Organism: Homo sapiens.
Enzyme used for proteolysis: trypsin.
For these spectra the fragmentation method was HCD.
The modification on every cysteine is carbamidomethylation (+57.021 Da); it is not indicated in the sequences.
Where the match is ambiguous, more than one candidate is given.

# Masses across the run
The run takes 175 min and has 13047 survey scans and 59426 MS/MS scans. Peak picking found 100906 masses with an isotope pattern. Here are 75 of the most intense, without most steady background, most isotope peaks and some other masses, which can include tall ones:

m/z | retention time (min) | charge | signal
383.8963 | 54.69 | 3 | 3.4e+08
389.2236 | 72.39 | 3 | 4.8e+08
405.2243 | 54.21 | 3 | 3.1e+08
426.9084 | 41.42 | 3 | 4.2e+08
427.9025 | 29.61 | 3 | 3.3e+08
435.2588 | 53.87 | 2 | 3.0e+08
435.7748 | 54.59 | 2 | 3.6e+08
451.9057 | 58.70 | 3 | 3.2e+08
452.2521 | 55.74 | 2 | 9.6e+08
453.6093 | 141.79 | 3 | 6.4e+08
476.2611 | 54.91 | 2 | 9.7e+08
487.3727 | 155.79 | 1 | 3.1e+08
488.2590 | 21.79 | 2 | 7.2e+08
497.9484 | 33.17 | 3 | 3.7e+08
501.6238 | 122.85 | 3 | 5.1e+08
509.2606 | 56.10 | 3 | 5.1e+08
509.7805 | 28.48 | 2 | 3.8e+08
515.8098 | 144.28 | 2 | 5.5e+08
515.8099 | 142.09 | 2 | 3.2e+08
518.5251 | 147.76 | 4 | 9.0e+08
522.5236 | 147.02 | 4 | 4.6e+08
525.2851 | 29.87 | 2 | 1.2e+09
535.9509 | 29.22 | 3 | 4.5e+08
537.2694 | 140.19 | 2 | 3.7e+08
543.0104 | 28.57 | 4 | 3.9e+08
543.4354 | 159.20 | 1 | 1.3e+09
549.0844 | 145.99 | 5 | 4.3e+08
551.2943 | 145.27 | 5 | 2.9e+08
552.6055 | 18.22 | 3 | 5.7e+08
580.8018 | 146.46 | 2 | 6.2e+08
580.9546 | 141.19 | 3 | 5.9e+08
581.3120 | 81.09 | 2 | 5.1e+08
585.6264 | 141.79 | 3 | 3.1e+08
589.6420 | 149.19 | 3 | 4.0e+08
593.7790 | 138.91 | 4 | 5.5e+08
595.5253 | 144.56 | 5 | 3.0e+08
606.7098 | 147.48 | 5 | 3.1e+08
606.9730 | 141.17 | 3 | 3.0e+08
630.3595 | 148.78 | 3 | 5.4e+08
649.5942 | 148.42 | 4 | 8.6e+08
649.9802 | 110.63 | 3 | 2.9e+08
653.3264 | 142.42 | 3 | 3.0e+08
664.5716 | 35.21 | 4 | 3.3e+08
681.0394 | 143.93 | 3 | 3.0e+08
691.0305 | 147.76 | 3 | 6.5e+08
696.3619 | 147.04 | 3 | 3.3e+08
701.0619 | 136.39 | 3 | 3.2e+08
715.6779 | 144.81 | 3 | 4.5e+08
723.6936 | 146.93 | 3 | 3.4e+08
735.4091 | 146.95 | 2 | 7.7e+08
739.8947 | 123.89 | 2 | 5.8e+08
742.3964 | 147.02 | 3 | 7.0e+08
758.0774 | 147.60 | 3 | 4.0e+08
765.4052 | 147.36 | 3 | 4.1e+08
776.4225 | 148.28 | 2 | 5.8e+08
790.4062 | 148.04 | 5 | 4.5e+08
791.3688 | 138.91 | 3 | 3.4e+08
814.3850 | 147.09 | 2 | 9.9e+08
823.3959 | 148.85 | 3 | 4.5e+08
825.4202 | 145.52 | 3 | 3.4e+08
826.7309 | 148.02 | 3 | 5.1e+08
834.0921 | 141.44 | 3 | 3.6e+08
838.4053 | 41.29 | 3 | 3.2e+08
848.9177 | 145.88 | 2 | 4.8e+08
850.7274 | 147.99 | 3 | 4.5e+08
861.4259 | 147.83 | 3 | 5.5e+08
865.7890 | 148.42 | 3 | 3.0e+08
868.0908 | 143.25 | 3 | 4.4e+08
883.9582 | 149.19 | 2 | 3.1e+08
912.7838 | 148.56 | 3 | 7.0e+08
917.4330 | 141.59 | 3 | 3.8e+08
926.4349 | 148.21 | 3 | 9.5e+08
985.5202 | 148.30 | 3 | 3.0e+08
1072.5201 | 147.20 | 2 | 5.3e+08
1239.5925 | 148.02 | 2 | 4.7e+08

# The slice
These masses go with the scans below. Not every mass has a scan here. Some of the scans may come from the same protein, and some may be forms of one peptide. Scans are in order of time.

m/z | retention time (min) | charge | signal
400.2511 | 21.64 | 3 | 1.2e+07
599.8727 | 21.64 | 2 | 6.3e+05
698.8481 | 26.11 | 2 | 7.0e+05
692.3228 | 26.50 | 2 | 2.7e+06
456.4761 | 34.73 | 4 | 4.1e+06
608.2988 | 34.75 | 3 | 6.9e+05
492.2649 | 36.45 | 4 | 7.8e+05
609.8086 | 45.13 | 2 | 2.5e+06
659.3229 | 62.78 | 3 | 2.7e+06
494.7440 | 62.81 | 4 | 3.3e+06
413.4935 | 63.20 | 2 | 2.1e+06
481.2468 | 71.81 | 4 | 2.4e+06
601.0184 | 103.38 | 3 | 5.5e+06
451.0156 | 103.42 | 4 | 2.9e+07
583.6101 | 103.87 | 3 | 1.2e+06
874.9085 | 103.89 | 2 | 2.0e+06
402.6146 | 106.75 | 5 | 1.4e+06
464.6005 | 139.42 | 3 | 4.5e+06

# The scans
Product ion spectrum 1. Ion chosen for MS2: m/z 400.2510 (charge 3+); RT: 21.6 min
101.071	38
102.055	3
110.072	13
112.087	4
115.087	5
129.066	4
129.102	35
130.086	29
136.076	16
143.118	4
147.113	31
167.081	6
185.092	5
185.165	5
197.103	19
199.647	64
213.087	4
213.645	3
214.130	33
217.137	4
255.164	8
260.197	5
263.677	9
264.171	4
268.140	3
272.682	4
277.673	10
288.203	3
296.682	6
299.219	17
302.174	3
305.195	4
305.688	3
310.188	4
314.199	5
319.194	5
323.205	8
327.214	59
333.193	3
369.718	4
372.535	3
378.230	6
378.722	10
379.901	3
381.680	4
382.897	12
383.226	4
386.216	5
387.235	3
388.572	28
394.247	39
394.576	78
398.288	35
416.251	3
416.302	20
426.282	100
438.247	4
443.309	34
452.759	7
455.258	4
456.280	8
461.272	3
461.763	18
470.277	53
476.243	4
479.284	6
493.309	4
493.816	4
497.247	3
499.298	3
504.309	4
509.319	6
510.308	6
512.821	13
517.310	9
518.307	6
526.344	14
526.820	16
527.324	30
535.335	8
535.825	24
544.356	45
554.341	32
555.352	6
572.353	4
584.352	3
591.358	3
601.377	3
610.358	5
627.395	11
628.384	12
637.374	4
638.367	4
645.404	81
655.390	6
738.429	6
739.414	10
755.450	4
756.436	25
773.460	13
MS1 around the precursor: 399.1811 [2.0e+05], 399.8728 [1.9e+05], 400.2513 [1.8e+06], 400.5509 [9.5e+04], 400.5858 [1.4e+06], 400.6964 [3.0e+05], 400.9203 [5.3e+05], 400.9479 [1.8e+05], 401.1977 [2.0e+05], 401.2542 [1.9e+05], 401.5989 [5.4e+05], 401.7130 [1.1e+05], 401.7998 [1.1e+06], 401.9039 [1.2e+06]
Peak annotations: imm Q at 101.071 | imm R-NH3 at 112.087 | y1-H2O at 129.102 | y1-NH3 at 130.086 | y1 at 147.113 | b2-NH3 at 197.103 | b4 2+ at 213.645 | b2 at 214.130 | y2 at 260.197 | y4-NH3 2+ at 264.171 | y4 2+ at 272.682 | b5 2+ at 277.673 | a3 at 299.219 | b3-NH3 at 310.188 | y5-H2O 2+ at 314.199 | b6-H2O 2+ at 319.194 | y5 2+ at 323.205 | b3 at 327.214 | y6-H2O 2+ at 378.230 | y6-NH3 2+ at 378.722 | b7-H2O 2+ at 383.226 | int(TQR) at 386.216 | y6 2+ at 387.235 | precursor-H2O 3+ at 394.247 | precursor-NH3 3+ at 394.576 | y3-H2O at 398.288 | y3 at 416.302 | b4 at 426.282 | b8-H2O 2+ at 461.272 | b8-NH3 2+ at 461.763 | b8 2+ at 470.277 | y8 2+ at 493.309 | int(TQRL) at 499.298 | b9-NH3 2+ at 518.307 | y4-H2O at 526.344 | b9 2+ at 526.820 | y4-NH3 at 527.324 | y4 at 544.356 | b5 at 554.341 | y5-H2O at 627.395 | b6-H2O at 637.374 | b6-NH3 at 638.367 | y5 at 645.404 | b6 at 655.390 | y6-H2O at 755.450 | y6-NH3 at 756.436 | y6 at 773.460
Match: GRLVQTQRLK (secure)

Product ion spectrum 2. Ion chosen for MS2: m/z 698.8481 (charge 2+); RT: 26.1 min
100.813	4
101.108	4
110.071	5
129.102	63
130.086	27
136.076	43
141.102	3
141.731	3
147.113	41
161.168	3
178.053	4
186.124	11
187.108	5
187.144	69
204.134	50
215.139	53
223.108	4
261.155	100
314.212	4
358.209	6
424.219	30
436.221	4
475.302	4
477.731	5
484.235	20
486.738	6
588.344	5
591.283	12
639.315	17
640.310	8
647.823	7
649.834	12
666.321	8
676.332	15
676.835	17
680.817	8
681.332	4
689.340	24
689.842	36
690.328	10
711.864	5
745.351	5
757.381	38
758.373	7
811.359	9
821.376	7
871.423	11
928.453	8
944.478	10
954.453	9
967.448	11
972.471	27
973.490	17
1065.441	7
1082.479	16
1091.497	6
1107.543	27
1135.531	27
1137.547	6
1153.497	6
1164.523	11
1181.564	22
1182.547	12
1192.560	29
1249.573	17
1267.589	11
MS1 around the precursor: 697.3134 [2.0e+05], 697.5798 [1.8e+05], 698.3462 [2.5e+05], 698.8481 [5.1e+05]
Peak annotations: imm K at 101.108 | y1-H2O at 129.102 | y1-NH3 at 130.086 | imm Y at 136.076 | y1 at 147.113 | y2 at 261.155 | y3 at 424.219 | b4 at 436.221 | y10 2+ at 591.283 | b6 at 640.310 | precursor-H2O 2+ at 689.842 | precursor-NH3 2+ at 690.328 | y6 at 757.381 | b9 at 973.490 | y10-NH3 at 1164.523 | y10 at 1181.564
Match: SKGYGFVSFYNK (secure)

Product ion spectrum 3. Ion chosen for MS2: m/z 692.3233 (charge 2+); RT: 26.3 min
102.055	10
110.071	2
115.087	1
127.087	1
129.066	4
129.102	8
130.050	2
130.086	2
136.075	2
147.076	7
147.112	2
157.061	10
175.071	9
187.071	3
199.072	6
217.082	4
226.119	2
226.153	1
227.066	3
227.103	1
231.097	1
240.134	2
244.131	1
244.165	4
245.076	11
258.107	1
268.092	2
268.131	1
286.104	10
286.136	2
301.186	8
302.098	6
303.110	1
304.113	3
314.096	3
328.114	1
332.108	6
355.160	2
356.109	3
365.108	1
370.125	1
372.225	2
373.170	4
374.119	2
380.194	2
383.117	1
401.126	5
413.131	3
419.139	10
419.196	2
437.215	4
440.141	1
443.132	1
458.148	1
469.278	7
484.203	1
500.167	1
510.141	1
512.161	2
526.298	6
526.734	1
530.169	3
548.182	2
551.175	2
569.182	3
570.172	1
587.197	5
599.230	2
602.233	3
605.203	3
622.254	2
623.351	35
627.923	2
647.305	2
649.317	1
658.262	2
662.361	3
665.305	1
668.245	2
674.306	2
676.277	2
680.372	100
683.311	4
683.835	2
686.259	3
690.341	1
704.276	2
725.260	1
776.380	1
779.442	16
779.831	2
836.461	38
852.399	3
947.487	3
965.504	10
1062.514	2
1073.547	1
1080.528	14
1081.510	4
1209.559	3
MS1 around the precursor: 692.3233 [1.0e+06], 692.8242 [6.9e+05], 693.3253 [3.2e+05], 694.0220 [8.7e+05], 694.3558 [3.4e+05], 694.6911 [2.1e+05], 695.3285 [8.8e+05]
Peak annotations: imm E at 102.055 | int(AG) at 129.066 | y1-H2O at 129.102 | y1-NH3 at 130.086 | a2 at 147.076 | y1 at 147.112 | b2-H2O at 157.061 | b2 at 175.071 | int(EG) at 187.071 | int(SE-H2O) at 199.072 | int(SE) at 217.082 | int(GPA) at 226.119 | y2-H2O at 226.153 | int(ED-H2O) at 227.066 | y2 at 244.165 | int(ED) at 245.076 | b3-H2O at 286.104 | y3 at 301.186 | int(DEG) at 302.098 | b3 at 304.113 | int(SED-H2O) at 314.096 | int(SED) at 332.108 | int(EDE-H2O) at 356.109 | y4 at 372.225 | int(EDE) at 374.119 | int(PGPAG) at 380.194 | b4-H2O at 401.126 | b4 at 419.139 | y5 at 469.278 | y6 at 526.298 | b5-H2O at 530.169 | b5 at 548.182 | b6-H2O at 587.197 | b6 at 605.203 | y7 at 623.351 | a7 at 676.277 | y8 at 680.372 | precursor-H2O 2+ at 683.311 | b7-H2O at 686.259 | b7 at 704.276 | y9 at 779.442 | y10 at 836.461 | y11-H2O at 947.487 | y11 at 965.504 | y12-H2O at 1062.514 | y12 at 1080.528
Match: SSEDEGVGPGPAGPK (secure)

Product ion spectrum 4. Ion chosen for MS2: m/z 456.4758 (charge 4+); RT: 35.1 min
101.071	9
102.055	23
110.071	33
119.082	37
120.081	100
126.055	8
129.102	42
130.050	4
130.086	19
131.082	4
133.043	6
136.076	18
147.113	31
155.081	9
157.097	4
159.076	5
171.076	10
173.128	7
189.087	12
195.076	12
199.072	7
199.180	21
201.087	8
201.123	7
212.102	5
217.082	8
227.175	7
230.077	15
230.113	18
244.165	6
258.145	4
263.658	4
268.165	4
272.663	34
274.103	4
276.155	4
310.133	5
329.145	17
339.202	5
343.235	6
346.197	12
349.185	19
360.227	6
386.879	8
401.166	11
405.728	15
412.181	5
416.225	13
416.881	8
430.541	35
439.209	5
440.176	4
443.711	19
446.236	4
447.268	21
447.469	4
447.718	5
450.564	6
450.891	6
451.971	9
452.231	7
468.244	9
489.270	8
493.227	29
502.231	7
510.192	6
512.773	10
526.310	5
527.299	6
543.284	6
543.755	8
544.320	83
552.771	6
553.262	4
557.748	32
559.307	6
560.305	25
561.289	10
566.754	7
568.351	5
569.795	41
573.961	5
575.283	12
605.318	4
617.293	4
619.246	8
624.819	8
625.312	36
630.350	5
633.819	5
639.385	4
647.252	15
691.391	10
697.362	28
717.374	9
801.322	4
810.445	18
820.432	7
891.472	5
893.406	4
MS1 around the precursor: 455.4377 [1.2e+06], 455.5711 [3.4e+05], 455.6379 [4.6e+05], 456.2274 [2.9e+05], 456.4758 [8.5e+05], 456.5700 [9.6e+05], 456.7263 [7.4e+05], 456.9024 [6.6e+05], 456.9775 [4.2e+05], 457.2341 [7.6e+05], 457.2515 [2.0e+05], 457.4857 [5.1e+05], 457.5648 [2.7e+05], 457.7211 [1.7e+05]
Peak annotations: a1 at 102.055 | imm H at 110.071 | imm F at 120.081 | y1-H2O at 129.102 | y1-NH3 at 130.086 | y1 at 147.113 | int(PG) at 155.081 | a2 at 189.087 | b2-H2O at 199.072 | int(AE) at 201.087 | b2 at 217.082 | y5-H2O 2+ at 263.658 | int(PGI) at 268.165 | y5 2+ at 272.663 | int(PGIA) at 339.202 | y6 2+ at 346.197 | y11 3+ at 386.879 | b8-H2O 2+ at 401.166 | y8 2+ at 446.236 | y4 at 447.268 | precursor-H2O 4+ at 451.971 | int(PGIAE) at 468.244 | b10-H2O 2+ at 493.227 | b10 2+ at 502.231 | b5-H2O at 510.192 | y5-H2O at 526.310 | y5-NH3 at 527.299 | y5 at 544.320 | b11-H2O 2+ at 557.748 | b11 2+ at 566.754 | b6-H2O at 647.252 | y6 at 691.391 | b8-H2O at 801.322 | y7 at 820.432 | y8 at 891.472
Match: ESSSHHPGIAEFPSRGK (secure)

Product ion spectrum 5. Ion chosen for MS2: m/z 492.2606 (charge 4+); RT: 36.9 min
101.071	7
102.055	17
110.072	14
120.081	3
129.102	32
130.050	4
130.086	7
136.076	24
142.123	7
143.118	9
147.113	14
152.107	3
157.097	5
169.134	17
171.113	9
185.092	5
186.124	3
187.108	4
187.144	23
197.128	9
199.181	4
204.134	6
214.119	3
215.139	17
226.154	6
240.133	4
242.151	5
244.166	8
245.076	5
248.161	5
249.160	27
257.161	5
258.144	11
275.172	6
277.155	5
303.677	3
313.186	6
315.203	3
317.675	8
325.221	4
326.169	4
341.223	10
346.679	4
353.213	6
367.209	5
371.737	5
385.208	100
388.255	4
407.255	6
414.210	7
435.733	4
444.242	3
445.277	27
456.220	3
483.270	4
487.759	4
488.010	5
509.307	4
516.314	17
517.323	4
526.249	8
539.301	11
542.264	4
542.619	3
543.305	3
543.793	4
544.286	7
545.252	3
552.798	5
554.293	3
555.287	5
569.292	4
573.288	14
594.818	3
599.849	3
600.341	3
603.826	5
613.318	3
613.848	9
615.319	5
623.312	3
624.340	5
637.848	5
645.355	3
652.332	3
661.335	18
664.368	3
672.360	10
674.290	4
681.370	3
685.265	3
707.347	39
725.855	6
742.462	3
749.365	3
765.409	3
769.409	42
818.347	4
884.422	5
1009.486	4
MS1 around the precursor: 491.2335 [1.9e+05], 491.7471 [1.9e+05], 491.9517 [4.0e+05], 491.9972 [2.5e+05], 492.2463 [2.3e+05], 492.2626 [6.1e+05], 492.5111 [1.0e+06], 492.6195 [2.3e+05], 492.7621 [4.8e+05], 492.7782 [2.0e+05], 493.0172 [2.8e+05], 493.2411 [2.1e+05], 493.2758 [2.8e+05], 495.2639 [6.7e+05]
Peak annotations: imm Q at 101.071 | imm E at 102.055 | y1-H2O at 129.102 | y1-NH3 at 130.086 | y1 at 147.113 | b3 2+ at 157.097 | b2 at 185.092 | y2-H2O at 257.161 | y2-NH3 at 258.144 | y2 at 275.172 | b3 at 313.186 | y3 at 388.255 | y4 at 445.277 | precursor-H2O 4+ at 487.759 | precursor-H2O 4+ isotope at 488.010 | b5 at 509.307 | y5 at 516.314 | b10 2+ at 539.301 | b11-H2O 2+ at 594.818 | b11 2+ at 603.826 | y6 at 645.355 | b12-H2O 2+ at 652.332 | b12 2+ at 661.335 | b13 2+ at 725.855
Match: SPKPVKPVEDEDEAGLQK (probable)

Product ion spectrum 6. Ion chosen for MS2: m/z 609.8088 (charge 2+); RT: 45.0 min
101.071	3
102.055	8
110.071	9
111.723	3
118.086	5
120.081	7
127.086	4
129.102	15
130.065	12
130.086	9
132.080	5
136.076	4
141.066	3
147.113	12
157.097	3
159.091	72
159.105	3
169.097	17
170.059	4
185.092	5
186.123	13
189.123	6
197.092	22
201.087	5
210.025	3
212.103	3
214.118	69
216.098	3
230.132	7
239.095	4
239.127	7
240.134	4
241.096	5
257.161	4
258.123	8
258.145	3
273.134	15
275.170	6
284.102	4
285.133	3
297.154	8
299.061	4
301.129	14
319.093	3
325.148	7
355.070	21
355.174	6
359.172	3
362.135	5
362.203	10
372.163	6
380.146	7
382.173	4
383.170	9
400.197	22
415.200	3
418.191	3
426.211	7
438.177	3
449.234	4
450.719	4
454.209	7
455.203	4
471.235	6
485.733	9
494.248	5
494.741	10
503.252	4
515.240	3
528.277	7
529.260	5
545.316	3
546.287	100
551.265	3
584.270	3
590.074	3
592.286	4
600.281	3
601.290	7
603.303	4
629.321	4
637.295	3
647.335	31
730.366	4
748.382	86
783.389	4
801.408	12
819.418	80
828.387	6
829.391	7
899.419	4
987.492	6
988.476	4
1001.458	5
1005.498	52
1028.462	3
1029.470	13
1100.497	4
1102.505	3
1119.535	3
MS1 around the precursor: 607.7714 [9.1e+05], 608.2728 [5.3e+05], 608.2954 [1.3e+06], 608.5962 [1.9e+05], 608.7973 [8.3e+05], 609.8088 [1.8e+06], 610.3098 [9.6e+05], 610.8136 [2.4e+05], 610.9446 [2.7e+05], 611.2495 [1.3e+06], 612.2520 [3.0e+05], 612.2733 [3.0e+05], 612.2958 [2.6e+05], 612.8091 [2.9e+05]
Peak annotations: imm Q at 101.071 | y1-H2O at 129.102 | y1-NH3 at 130.086 | y1 at 147.113 | int(PS-CO) at 157.097 | imm W at 159.091 | int(PS) at 185.092 | a2 at 186.123 | b2-NH3 at 197.092 | b2 at 214.118 | int(SQ) at 216.098 | y2-H2O at 257.161 | int(WA) at 258.123 | y2-NH3 at 258.145 | int(NW-CO) at 273.134 | y2 at 275.170 | int(NW) at 301.129 | int(WAT) at 359.172 | y3 at 362.203 | int(NWA) at 372.163 | b3-NH3 at 383.170 | b3 at 400.197 | y4 at 449.234 | b4-NH3 at 454.209 | b4 at 471.235 | y9-H2O 2+ at 494.248 | y9-NH3 2+ at 494.741 | y9 2+ at 503.252 | y5-H2O at 528.277 | y5-NH3 at 529.260 | y5 at 546.287 | y10-H2O 2+ at 551.265 | precursor-NH3 2+ at 601.290 | y6-H2O at 629.321 | y6 at 647.335 | y7-H2O at 730.366 | y7 at 748.382 | y8-H2O at 801.408 | y8 at 819.418 | y9-H2O at 987.492 | y9-NH3 at 988.476 | y9 at 1005.498 | y10-NH3 at 1102.505 | y10 at 1119.535
Match: VNWATTPSSQK (secure)

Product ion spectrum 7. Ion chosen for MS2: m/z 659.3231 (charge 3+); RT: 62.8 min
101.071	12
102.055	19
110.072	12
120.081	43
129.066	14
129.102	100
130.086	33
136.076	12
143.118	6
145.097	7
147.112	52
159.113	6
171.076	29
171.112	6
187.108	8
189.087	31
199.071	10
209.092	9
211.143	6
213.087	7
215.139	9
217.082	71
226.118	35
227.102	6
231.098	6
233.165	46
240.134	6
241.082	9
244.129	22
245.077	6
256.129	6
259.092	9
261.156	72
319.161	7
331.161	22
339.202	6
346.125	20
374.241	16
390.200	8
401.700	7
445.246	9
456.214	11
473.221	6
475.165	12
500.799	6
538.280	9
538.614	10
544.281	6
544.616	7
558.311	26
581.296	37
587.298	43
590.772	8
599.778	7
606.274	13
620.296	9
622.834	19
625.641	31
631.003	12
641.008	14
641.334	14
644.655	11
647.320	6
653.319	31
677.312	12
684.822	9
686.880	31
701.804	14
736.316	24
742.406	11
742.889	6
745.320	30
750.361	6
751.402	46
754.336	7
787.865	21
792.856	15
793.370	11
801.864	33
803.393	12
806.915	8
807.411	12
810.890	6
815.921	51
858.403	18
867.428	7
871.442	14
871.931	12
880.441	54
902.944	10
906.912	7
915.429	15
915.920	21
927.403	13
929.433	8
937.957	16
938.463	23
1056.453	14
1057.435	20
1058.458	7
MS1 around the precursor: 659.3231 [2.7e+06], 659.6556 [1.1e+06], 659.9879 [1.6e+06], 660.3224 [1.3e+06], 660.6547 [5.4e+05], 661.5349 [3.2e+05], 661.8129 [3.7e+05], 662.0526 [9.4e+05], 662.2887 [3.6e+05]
Peak annotations: imm Q at 101.071 | imm E at 102.055 | y1-H2O at 129.102 | y1-NH3 at 130.086 | y1 at 147.112 | a2 at 189.087 | b2-H2O at 199.071 | b2 at 217.082 | int(EE-CO) at 231.098 | int(EE-H2O) at 241.082 | y2-NH3 at 244.129 | int(DE) at 245.077 | int(EE) at 259.092 | y2 at 261.156 | b3 at 346.125 | y3 at 374.241 | b4 at 475.165 | y9 2+ at 500.799 | y14 3+ at 544.281 | y14 3+ isotope at 544.616 | y10 2+ at 558.311 | y15 3+ at 587.298 | y11 2+ at 622.834 | y16 3+ at 625.641 | precursor-H2O 3+ at 653.319 | y12 2+ at 686.880 | b12 2+ at 701.804 | b13-H2O 2+ at 736.316 | y13-NH3 2+ at 742.889 | b13 2+ at 745.320 | y13 2+ at 751.402 | b14-H2O 2+ at 792.856 | b14 2+ at 801.864 | y14-H2O 2+ at 806.915 | y14-NH3 2+ at 807.411 | y14 2+ at 815.921 | b15 2+ at 858.403 | y15-H2O 2+ at 871.442 | y15-NH3 2+ at 871.931 | y15 2+ at 880.441 | b16-NH3 2+ at 906.912 | b16 2+ at 915.429 | y16-NH3 2+ at 929.433 | y16 2+ at 937.957 | y16 2+ isotope at 938.463
Match: TDEEEKEDRAAQSLLNK (secure)

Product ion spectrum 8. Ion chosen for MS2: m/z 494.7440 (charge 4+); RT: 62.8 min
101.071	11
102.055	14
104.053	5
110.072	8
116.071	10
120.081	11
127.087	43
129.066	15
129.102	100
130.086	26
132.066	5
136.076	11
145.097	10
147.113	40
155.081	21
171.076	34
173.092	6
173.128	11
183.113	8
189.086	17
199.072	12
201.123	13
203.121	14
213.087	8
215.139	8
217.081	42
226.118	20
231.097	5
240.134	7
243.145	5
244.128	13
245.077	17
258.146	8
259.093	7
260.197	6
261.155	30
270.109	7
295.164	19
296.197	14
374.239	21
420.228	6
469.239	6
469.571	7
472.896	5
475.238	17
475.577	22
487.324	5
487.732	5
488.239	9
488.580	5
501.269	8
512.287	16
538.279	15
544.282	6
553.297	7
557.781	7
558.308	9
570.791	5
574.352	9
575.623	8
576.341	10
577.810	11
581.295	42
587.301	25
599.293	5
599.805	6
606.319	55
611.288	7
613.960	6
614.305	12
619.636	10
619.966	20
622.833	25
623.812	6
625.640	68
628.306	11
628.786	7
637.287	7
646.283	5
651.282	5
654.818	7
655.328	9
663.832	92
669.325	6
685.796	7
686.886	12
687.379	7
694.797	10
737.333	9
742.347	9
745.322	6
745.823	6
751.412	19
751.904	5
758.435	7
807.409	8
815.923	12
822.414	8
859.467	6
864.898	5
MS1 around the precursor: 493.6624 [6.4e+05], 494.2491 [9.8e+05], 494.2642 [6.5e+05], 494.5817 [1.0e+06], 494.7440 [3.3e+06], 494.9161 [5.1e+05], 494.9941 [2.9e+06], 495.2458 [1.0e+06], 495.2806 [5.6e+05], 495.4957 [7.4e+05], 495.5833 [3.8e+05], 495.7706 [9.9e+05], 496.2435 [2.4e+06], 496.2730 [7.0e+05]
Same neutral mass as scan 7, in a different charge state and at about the same time. Recurring here: that scan's y3, y10 2+, y11 2+, y12 2+, y14 2+, y14 3+, y15 3+ and y16 3+.
Peak annotations: imm Q at 101.071 | imm E at 102.055 | y1-H2O at 129.102 | y1-NH3 at 130.086 | y1 at 147.113 | a2 at 189.086 | b2-H2O at 199.072 | b2 at 217.081 | y2-H2O at 243.145 | y2-NH3 at 244.128 | y2 at 261.155 | y3 at 374.239 | y4 at 487.324 | y13 3+ at 501.269 | y14 3+ at 544.282 | y10 2+ at 558.308 | y5 at 574.352 | y15 3+ at 587.301 | y11 2+ at 622.833 | y16 3+ at 625.640 | y12 2+ at 686.886 | b13 2+ at 745.322 | b13 2+ isotope at 745.823 | y14-NH3 2+ at 807.409 | y14 2+ at 815.923
Match: TDEEEKEDRAAQSLLNK (secure)

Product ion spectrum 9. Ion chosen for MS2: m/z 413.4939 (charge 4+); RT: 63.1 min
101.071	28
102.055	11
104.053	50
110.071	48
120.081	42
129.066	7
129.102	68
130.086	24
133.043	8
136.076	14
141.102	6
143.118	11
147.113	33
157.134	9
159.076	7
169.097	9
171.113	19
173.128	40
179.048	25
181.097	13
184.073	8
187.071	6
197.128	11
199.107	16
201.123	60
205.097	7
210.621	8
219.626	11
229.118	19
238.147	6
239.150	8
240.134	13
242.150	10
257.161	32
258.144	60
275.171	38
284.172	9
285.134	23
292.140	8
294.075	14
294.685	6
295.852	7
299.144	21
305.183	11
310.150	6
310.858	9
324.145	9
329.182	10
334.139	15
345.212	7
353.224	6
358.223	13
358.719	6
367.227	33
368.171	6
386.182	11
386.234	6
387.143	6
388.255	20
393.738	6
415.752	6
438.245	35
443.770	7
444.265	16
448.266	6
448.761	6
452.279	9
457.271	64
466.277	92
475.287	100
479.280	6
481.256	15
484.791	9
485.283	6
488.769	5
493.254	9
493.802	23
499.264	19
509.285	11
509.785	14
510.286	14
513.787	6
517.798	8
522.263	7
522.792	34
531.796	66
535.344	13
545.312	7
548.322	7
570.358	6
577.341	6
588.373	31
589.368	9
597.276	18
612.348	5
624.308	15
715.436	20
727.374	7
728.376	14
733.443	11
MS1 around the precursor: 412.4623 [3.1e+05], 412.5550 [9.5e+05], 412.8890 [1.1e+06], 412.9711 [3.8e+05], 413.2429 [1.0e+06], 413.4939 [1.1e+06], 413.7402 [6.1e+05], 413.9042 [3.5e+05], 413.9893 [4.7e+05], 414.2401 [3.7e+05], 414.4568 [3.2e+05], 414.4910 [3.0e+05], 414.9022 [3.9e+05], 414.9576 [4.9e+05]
Peak annotations: imm Q at 101.071 | imm M at 104.053 | imm H at 110.071 | y1-H2O at 129.102 | y1-NH3 at 130.086 | y1 at 147.113 | int(PT-CO) at 171.113 | int(LS-CO) at 173.128 | int(PT-H2O) at 181.097 | int(PT) at 199.107 | int(LS) at 201.123 | y4 2+ at 238.147 | int(IQ) at 242.150 | y2-H2O at 257.161 | y2-NH3 at 258.144 | y2 at 275.171 | y5 2+ at 294.685 | int(SIQ) at 329.182 | b6-H2O 2+ at 358.223 | b6 2+ at 367.227 | y3 at 388.255 | b7 2+ at 415.752 | y4-H2O at 457.271 | b8 2+ at 466.277 | y4 at 475.287 | y9 2+ at 509.785 | y9 2+ isotope at 510.286 | b9-H2O 2+ at 522.792 | b9 2+ at 531.796 | b4 at 535.344 | y5-H2O at 570.358 | y5 at 588.373 | b6-H2O at 715.436 | b6 at 733.443
Match: KLRHPTPTMLSIQK picked at isotope +1 (secure)

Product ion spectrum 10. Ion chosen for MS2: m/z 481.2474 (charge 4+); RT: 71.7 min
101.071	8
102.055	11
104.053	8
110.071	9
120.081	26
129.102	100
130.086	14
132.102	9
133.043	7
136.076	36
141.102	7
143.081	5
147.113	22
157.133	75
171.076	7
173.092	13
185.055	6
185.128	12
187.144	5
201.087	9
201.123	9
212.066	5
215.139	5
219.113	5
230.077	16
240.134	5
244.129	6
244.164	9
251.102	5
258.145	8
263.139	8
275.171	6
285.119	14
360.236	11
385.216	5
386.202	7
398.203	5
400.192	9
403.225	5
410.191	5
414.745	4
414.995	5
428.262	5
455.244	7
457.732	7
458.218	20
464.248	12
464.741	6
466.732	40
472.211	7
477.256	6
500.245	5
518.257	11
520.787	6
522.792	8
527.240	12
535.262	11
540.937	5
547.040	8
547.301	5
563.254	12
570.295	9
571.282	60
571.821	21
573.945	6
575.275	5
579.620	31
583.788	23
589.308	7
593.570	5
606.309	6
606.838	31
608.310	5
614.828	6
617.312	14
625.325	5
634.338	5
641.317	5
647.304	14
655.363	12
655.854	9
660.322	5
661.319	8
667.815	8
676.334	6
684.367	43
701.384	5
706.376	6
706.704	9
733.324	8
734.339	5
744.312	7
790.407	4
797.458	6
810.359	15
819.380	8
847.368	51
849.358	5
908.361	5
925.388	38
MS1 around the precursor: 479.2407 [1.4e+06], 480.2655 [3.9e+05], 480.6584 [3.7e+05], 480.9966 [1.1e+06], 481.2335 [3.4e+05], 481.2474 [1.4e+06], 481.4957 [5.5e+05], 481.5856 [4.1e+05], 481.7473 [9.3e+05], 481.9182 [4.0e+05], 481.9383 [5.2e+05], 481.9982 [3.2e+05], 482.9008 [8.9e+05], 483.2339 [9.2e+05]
Peak annotations: imm Q at 101.071 | imm E at 102.055 | y1-H2O at 129.102 | y1-NH3 at 130.086 | imm Y at 136.076 | y1 at 147.113 | a2 at 157.133 | b2 at 185.128 | y2-NH3 at 258.145 | y2 at 275.171 | y3-H2O at 385.216 | y3-NH3 at 386.202 | y3 at 403.225 | y4-H2O at 500.245 | y4 at 518.257 | y8 2+ at 527.240 | b10-H2O 2+ at 547.301 | y9-NH3 2+ at 575.275 | y14 3+ at 579.620 | y9 2+ at 583.788 | y15 3+ at 617.312 | y5 at 647.304 | y6 at 810.359 | y7-NH3 at 908.361 | y7 at 925.388
Match: ALAREVDLKDYEDQQK picked at isotope +1 (secure)

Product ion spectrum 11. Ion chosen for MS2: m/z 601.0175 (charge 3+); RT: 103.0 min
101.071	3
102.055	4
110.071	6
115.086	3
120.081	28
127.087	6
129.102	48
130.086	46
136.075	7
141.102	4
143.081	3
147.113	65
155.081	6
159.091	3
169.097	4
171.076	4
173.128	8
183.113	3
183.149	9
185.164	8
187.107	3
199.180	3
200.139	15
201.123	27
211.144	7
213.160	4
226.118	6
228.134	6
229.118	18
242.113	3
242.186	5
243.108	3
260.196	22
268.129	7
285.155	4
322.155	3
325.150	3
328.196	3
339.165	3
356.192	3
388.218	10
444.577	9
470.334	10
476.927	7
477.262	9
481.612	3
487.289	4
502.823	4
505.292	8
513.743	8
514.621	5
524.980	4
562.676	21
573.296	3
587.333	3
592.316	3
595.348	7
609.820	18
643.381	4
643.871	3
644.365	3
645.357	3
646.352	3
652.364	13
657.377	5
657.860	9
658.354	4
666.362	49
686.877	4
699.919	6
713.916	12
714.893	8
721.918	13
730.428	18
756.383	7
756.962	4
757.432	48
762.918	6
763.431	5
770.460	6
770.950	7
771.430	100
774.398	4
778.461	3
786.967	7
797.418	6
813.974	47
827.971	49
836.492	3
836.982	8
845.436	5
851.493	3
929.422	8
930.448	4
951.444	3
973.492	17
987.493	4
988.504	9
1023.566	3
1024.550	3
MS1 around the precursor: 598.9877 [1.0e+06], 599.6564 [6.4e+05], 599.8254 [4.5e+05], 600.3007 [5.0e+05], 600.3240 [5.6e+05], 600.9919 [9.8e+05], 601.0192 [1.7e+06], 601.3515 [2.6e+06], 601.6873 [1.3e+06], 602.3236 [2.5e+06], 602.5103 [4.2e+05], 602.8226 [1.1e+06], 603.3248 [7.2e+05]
Peak annotations: imm Q at 101.071 | imm H at 110.071 | y1-H2O at 129.102 | y1-NH3 at 130.086 | y1 at 147.113 | int(LP-CO) at 183.149 | a2 at 201.123 | int(LP) at 211.144 | b2 at 229.118 | y2-H2O at 242.186 | y2 at 260.196 | y4 at 470.334 | b8 2+ at 477.262 | y12 3+ at 487.289 | y8 2+ at 502.823 | y13 3+ at 524.980 | y14 3+ at 562.676 | precursor-NH3 3+ at 595.348 | b10 2+ at 609.820 | b11 2+ at 666.362 | b12 2+ at 714.893 | y12-NH3 2+ at 721.918 | y12 2+ at 730.428 | b13-NH3 2+ at 762.918 | b13 2+ at 771.430 | y13-NH3 2+ at 778.461 | y13 2+ at 786.967 | b7 at 797.418 | b14 2+ at 827.971
Match: DLLPSRDRQHLPLIK (secure)

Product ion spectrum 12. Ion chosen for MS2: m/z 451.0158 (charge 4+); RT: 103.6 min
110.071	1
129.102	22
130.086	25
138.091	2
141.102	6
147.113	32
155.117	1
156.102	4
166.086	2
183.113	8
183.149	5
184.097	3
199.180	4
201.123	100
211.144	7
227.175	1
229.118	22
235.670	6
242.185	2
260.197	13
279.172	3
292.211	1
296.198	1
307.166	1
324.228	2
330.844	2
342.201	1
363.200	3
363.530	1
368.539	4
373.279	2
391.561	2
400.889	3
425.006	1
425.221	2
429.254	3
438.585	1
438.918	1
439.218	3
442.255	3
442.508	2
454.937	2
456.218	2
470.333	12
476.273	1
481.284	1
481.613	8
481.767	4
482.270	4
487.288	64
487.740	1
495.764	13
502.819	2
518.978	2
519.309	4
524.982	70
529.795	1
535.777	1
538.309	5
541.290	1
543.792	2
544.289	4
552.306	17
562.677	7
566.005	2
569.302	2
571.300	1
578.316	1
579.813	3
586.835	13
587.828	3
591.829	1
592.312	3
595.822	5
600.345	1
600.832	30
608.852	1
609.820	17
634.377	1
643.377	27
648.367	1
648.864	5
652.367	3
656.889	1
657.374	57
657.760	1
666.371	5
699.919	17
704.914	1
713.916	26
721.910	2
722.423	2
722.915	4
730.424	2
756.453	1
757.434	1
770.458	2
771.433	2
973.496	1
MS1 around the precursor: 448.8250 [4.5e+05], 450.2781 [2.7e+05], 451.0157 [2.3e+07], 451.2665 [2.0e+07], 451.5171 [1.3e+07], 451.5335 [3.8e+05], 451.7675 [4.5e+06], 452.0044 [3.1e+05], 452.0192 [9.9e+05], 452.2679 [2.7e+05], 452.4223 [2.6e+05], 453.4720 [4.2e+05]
Same neutral mass as scan 11, in a different charge state. The peaks in common include that scan's y1, y2, y4, y8 2+, y12 2+, y12 3+, y13 3+ and y14 3+.
Peak annotations: imm H at 110.071 | y1-H2O at 129.102 | y1-NH3 at 130.086 | y1 at 147.113 | int(LP-CO) at 183.149 | int(LL-CO) at 199.180 | a2 at 201.123 | int(LP) at 211.144 | int(LL) at 227.175 | b2 at 229.118 | y4 2+ at 235.670 | y2-H2O at 242.185 | y2 at 260.197 | y5 2+ at 292.211 | int(LLP) at 324.228 | b3 at 342.201 | y3 at 373.279 | y11 3+ at 454.937 | int(PSRD) at 456.218 | y4 at 470.333 | y12 3+ at 487.288 | y8 2+ at 502.819 | y13 3+ at 524.982 | b9 2+ at 541.290 | y14 3+ at 562.677 | b10 2+ at 609.820 | y12-NH3 2+ at 721.910 | y12 2+ at 730.424 | b13 2+ at 771.433
Match: DLLPSRDRQHLPLIK (secure)

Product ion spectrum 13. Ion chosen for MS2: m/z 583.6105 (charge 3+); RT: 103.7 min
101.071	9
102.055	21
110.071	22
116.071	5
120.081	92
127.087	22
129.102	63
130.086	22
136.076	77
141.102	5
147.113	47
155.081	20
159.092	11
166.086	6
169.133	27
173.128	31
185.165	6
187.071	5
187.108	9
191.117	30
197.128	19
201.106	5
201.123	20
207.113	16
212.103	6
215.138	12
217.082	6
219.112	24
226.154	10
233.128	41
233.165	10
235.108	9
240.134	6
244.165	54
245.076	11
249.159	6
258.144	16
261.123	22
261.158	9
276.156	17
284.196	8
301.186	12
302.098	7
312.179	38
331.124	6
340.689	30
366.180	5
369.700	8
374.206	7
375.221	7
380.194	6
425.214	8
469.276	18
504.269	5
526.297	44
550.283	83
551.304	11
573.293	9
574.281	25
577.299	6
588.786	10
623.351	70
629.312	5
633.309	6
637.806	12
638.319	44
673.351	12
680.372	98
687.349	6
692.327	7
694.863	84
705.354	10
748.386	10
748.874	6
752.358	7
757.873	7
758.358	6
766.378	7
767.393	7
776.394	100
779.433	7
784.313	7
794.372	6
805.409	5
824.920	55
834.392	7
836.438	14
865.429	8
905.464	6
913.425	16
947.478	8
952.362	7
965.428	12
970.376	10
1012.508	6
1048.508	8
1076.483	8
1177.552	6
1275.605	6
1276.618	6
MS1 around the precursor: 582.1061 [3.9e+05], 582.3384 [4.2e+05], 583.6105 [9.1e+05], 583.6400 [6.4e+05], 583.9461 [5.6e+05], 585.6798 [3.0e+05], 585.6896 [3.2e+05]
Relative to scan 3, the neutral mass is about 365.18 Da heavier. Recurring here: that scan's y1, y2, y3, y5, y6, y7, y8 and y9. Shifted by that mass: that scan's b4 to 784.313 (b7 here), b6 to 970.376 (b9 here).
Peak annotations: imm E at 102.055 | imm F at 120.081 | y1-H2O at 129.102 | y1-NH3 at 130.086 | y1 at 147.113 | a2 at 191.117 | int(GPG) at 212.103 | b2 at 219.112 | y2-H2O at 226.154 | y2 at 244.165 | y3 at 301.186 | int(DEG) at 302.098 | y7 2+ at 312.179 | y8 2+ at 340.689 | b3 at 366.180 | int(PGPAG) at 380.194 | y5 at 469.276 | y6 at 526.297 | y7 at 623.351 | y8 at 680.372 | y15 2+ at 692.327 | y9 at 779.433 | b7 at 784.313 | b9-H2O at 952.362 | b9 at 970.376
Match: FAFSSEDEGVGPGPAGPK (secure)

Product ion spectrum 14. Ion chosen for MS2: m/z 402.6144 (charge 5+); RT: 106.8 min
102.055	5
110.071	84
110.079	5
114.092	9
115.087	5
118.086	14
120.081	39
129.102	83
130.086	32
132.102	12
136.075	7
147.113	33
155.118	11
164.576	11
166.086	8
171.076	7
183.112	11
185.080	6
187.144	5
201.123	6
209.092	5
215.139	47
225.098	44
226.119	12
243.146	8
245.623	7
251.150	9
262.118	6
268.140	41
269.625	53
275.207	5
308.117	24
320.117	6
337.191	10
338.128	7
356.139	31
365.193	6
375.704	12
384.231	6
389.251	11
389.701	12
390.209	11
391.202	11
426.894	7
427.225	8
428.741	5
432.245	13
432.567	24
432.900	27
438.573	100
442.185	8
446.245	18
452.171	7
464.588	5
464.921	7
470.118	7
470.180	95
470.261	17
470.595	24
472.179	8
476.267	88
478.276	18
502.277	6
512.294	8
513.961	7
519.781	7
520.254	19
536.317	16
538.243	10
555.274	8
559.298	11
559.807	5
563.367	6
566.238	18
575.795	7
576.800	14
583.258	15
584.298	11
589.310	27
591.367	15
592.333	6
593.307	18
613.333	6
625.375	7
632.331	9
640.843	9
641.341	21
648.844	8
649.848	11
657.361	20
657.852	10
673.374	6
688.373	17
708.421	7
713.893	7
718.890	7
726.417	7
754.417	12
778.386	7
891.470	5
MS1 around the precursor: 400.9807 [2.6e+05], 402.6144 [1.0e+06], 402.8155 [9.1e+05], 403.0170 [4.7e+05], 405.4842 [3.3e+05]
Peak annotations: imm E at 102.055 | imm H at 110.071 | imm F at 120.081 | y1-H2O at 129.102 | y1-NH3 at 130.086 | y1 at 147.113 | b2 at 225.098 | int(NK) at 243.146 | int(FN) at 262.118 | y2 at 275.207 | y5 2+ at 337.191 | b3-H2O at 338.128 | b3 at 356.139 | int(LNR) at 384.231 | y3 at 389.251 | y10 3+ at 438.573 | a4 at 442.185 | b4-H2O at 452.171 | b4 at 470.180 | y11 3+ at 476.267 | int(NRIQ) at 512.294 | y12 3+ at 513.961 | y4 at 536.317 | b5-NH3 at 566.238 | b5 at 583.258 | y10-NH3 2+ at 648.844 | y10 2+ at 657.361 | y5 at 673.374 | y11 2+ at 713.893
Match: HSMNILNRIQEHFNKK (secure)

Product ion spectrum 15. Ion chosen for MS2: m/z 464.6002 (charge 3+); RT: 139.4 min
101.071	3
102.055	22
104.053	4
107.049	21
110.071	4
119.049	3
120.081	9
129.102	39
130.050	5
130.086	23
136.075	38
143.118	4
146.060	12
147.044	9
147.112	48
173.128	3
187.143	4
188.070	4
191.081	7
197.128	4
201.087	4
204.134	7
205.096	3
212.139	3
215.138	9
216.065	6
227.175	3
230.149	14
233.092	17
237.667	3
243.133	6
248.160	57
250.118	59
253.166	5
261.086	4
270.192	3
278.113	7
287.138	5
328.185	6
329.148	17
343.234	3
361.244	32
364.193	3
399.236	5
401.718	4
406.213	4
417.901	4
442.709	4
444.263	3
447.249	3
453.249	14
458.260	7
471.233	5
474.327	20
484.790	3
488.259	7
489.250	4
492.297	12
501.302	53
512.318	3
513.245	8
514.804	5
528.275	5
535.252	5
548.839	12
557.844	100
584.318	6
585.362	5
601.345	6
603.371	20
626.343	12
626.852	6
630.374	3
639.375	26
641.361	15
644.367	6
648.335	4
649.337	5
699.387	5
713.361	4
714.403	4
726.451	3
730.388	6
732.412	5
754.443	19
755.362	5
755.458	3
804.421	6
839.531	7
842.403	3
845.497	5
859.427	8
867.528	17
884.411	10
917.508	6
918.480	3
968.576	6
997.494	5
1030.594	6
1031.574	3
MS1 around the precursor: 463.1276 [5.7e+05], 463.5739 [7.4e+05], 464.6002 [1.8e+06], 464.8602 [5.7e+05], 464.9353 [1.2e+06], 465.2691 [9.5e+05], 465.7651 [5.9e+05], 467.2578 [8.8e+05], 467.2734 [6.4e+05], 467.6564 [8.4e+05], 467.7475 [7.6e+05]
Peak annotations: imm E at 102.055 | y1-H2O at 129.102 | y1-NH3 at 130.086 | imm Y at 136.075 | y1 at 147.112 | int(LT-CO) at 187.143 | int(LT-H2O) at 197.128 | int(LT) at 215.138 | int(LL) at 227.175 | y2-H2O at 230.149 | y4 2+ at 237.667 | int(LE) at 243.133 | y2 at 248.160 | a2 at 250.118 | b2-NH3 at 261.086 | int(IR) at 270.192 | b2 at 278.113 | y3-H2O at 343.234 | y3 at 361.244 | int(RLE) at 399.236 | y4 at 474.327 | y8-H2O 2+ at 492.297 | y8 2+ at 501.302 | int(IRLE) at 512.318 | int(RLEE) at 528.275 | y9-H2O 2+ at 548.839 | y9 2+ at 557.844 | y5-H2O at 585.362 | y5 at 603.371 | y10-H2O 2+ at 630.374 | y10 2+ at 639.375 | y6-H2O at 714.403 | y6 at 732.412 | y7 at 845.497
Match: NYIRLEELLTK (secure)

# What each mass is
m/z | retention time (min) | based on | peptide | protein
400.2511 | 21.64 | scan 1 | GRLVQTQRLK | ATP6V1E1 (or a close relative)
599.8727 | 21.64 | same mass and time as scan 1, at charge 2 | GRLVQTQRLK | ATP6V1E1 (or a close relative)
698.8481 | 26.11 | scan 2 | SKGYGFVSFYNK | TIAL1
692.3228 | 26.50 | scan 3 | SSEDEGVGPGPAGPK | MAST3
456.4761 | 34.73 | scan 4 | ESSSHHPGIAEFPSRGK | FGA
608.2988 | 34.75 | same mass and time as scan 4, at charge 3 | ESSSHHPGIAEFPSRGK | FGA
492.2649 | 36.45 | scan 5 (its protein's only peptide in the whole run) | SPKPVKPVEDEDEAGLQK | PCDH1 (rests on one peptide)
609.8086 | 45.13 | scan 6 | VNWATTPSSQK | TIAL1 (or a close relative)
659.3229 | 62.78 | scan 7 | TDEEEKEDRAAQSLLNK | DDX19A (or a close relative)
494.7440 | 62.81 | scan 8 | TDEEEKEDRAAQSLLNK | DDX19A (or a close relative)
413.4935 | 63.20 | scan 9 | KLRHPTPTMLSIQK picked at isotope +1 | TCERG1
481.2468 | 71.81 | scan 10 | ALAREVDLKDYEDQQK picked at isotope +1 | FGA
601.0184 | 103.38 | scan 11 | DLLPSRDRQHLPLIK | FGA
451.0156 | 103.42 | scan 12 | DLLPSRDRQHLPLIK | FGA
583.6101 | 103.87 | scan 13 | FAFSSEDEGVGPGPAGPK | MAST3
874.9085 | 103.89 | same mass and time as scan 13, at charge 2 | FAFSSEDEGVGPGPAGPK | MAST3
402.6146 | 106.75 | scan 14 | HSMNILNRIQEHFNKK | DDX19A (or a close relative)
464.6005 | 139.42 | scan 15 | NYIRLEELLTK | BAG5

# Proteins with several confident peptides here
- Scans 2 and 6: 2 peptides of Nucleolysin TIAR (TIAL1, Q01085). These scans cover residues 80-90 and 137-148 of its 375 residues. 1 of the peptides could also come from a close relative.
- Scans 3 and 13: 2 peptides of Microtubule-associated serine/threonine-protein kinase 3 (MAST3, O60307). These scans cover residues 789-806 of its 1309 residues.
- Scans 4, 10, 11 and 12: 3 peptides of Fibrinogen alpha chain (FGA, P02671). These scans cover residues 187-202, 211-225 and 559-575 of its 866 residues.
- Scans 7, 8 and 14: 2 peptides of ATP-dependent RNA helicase DDX19A (DDX19A, Q9NUU7). These scans cover residues 47-63 and 446-461 of its 478 residues. Each could also come from a close relative.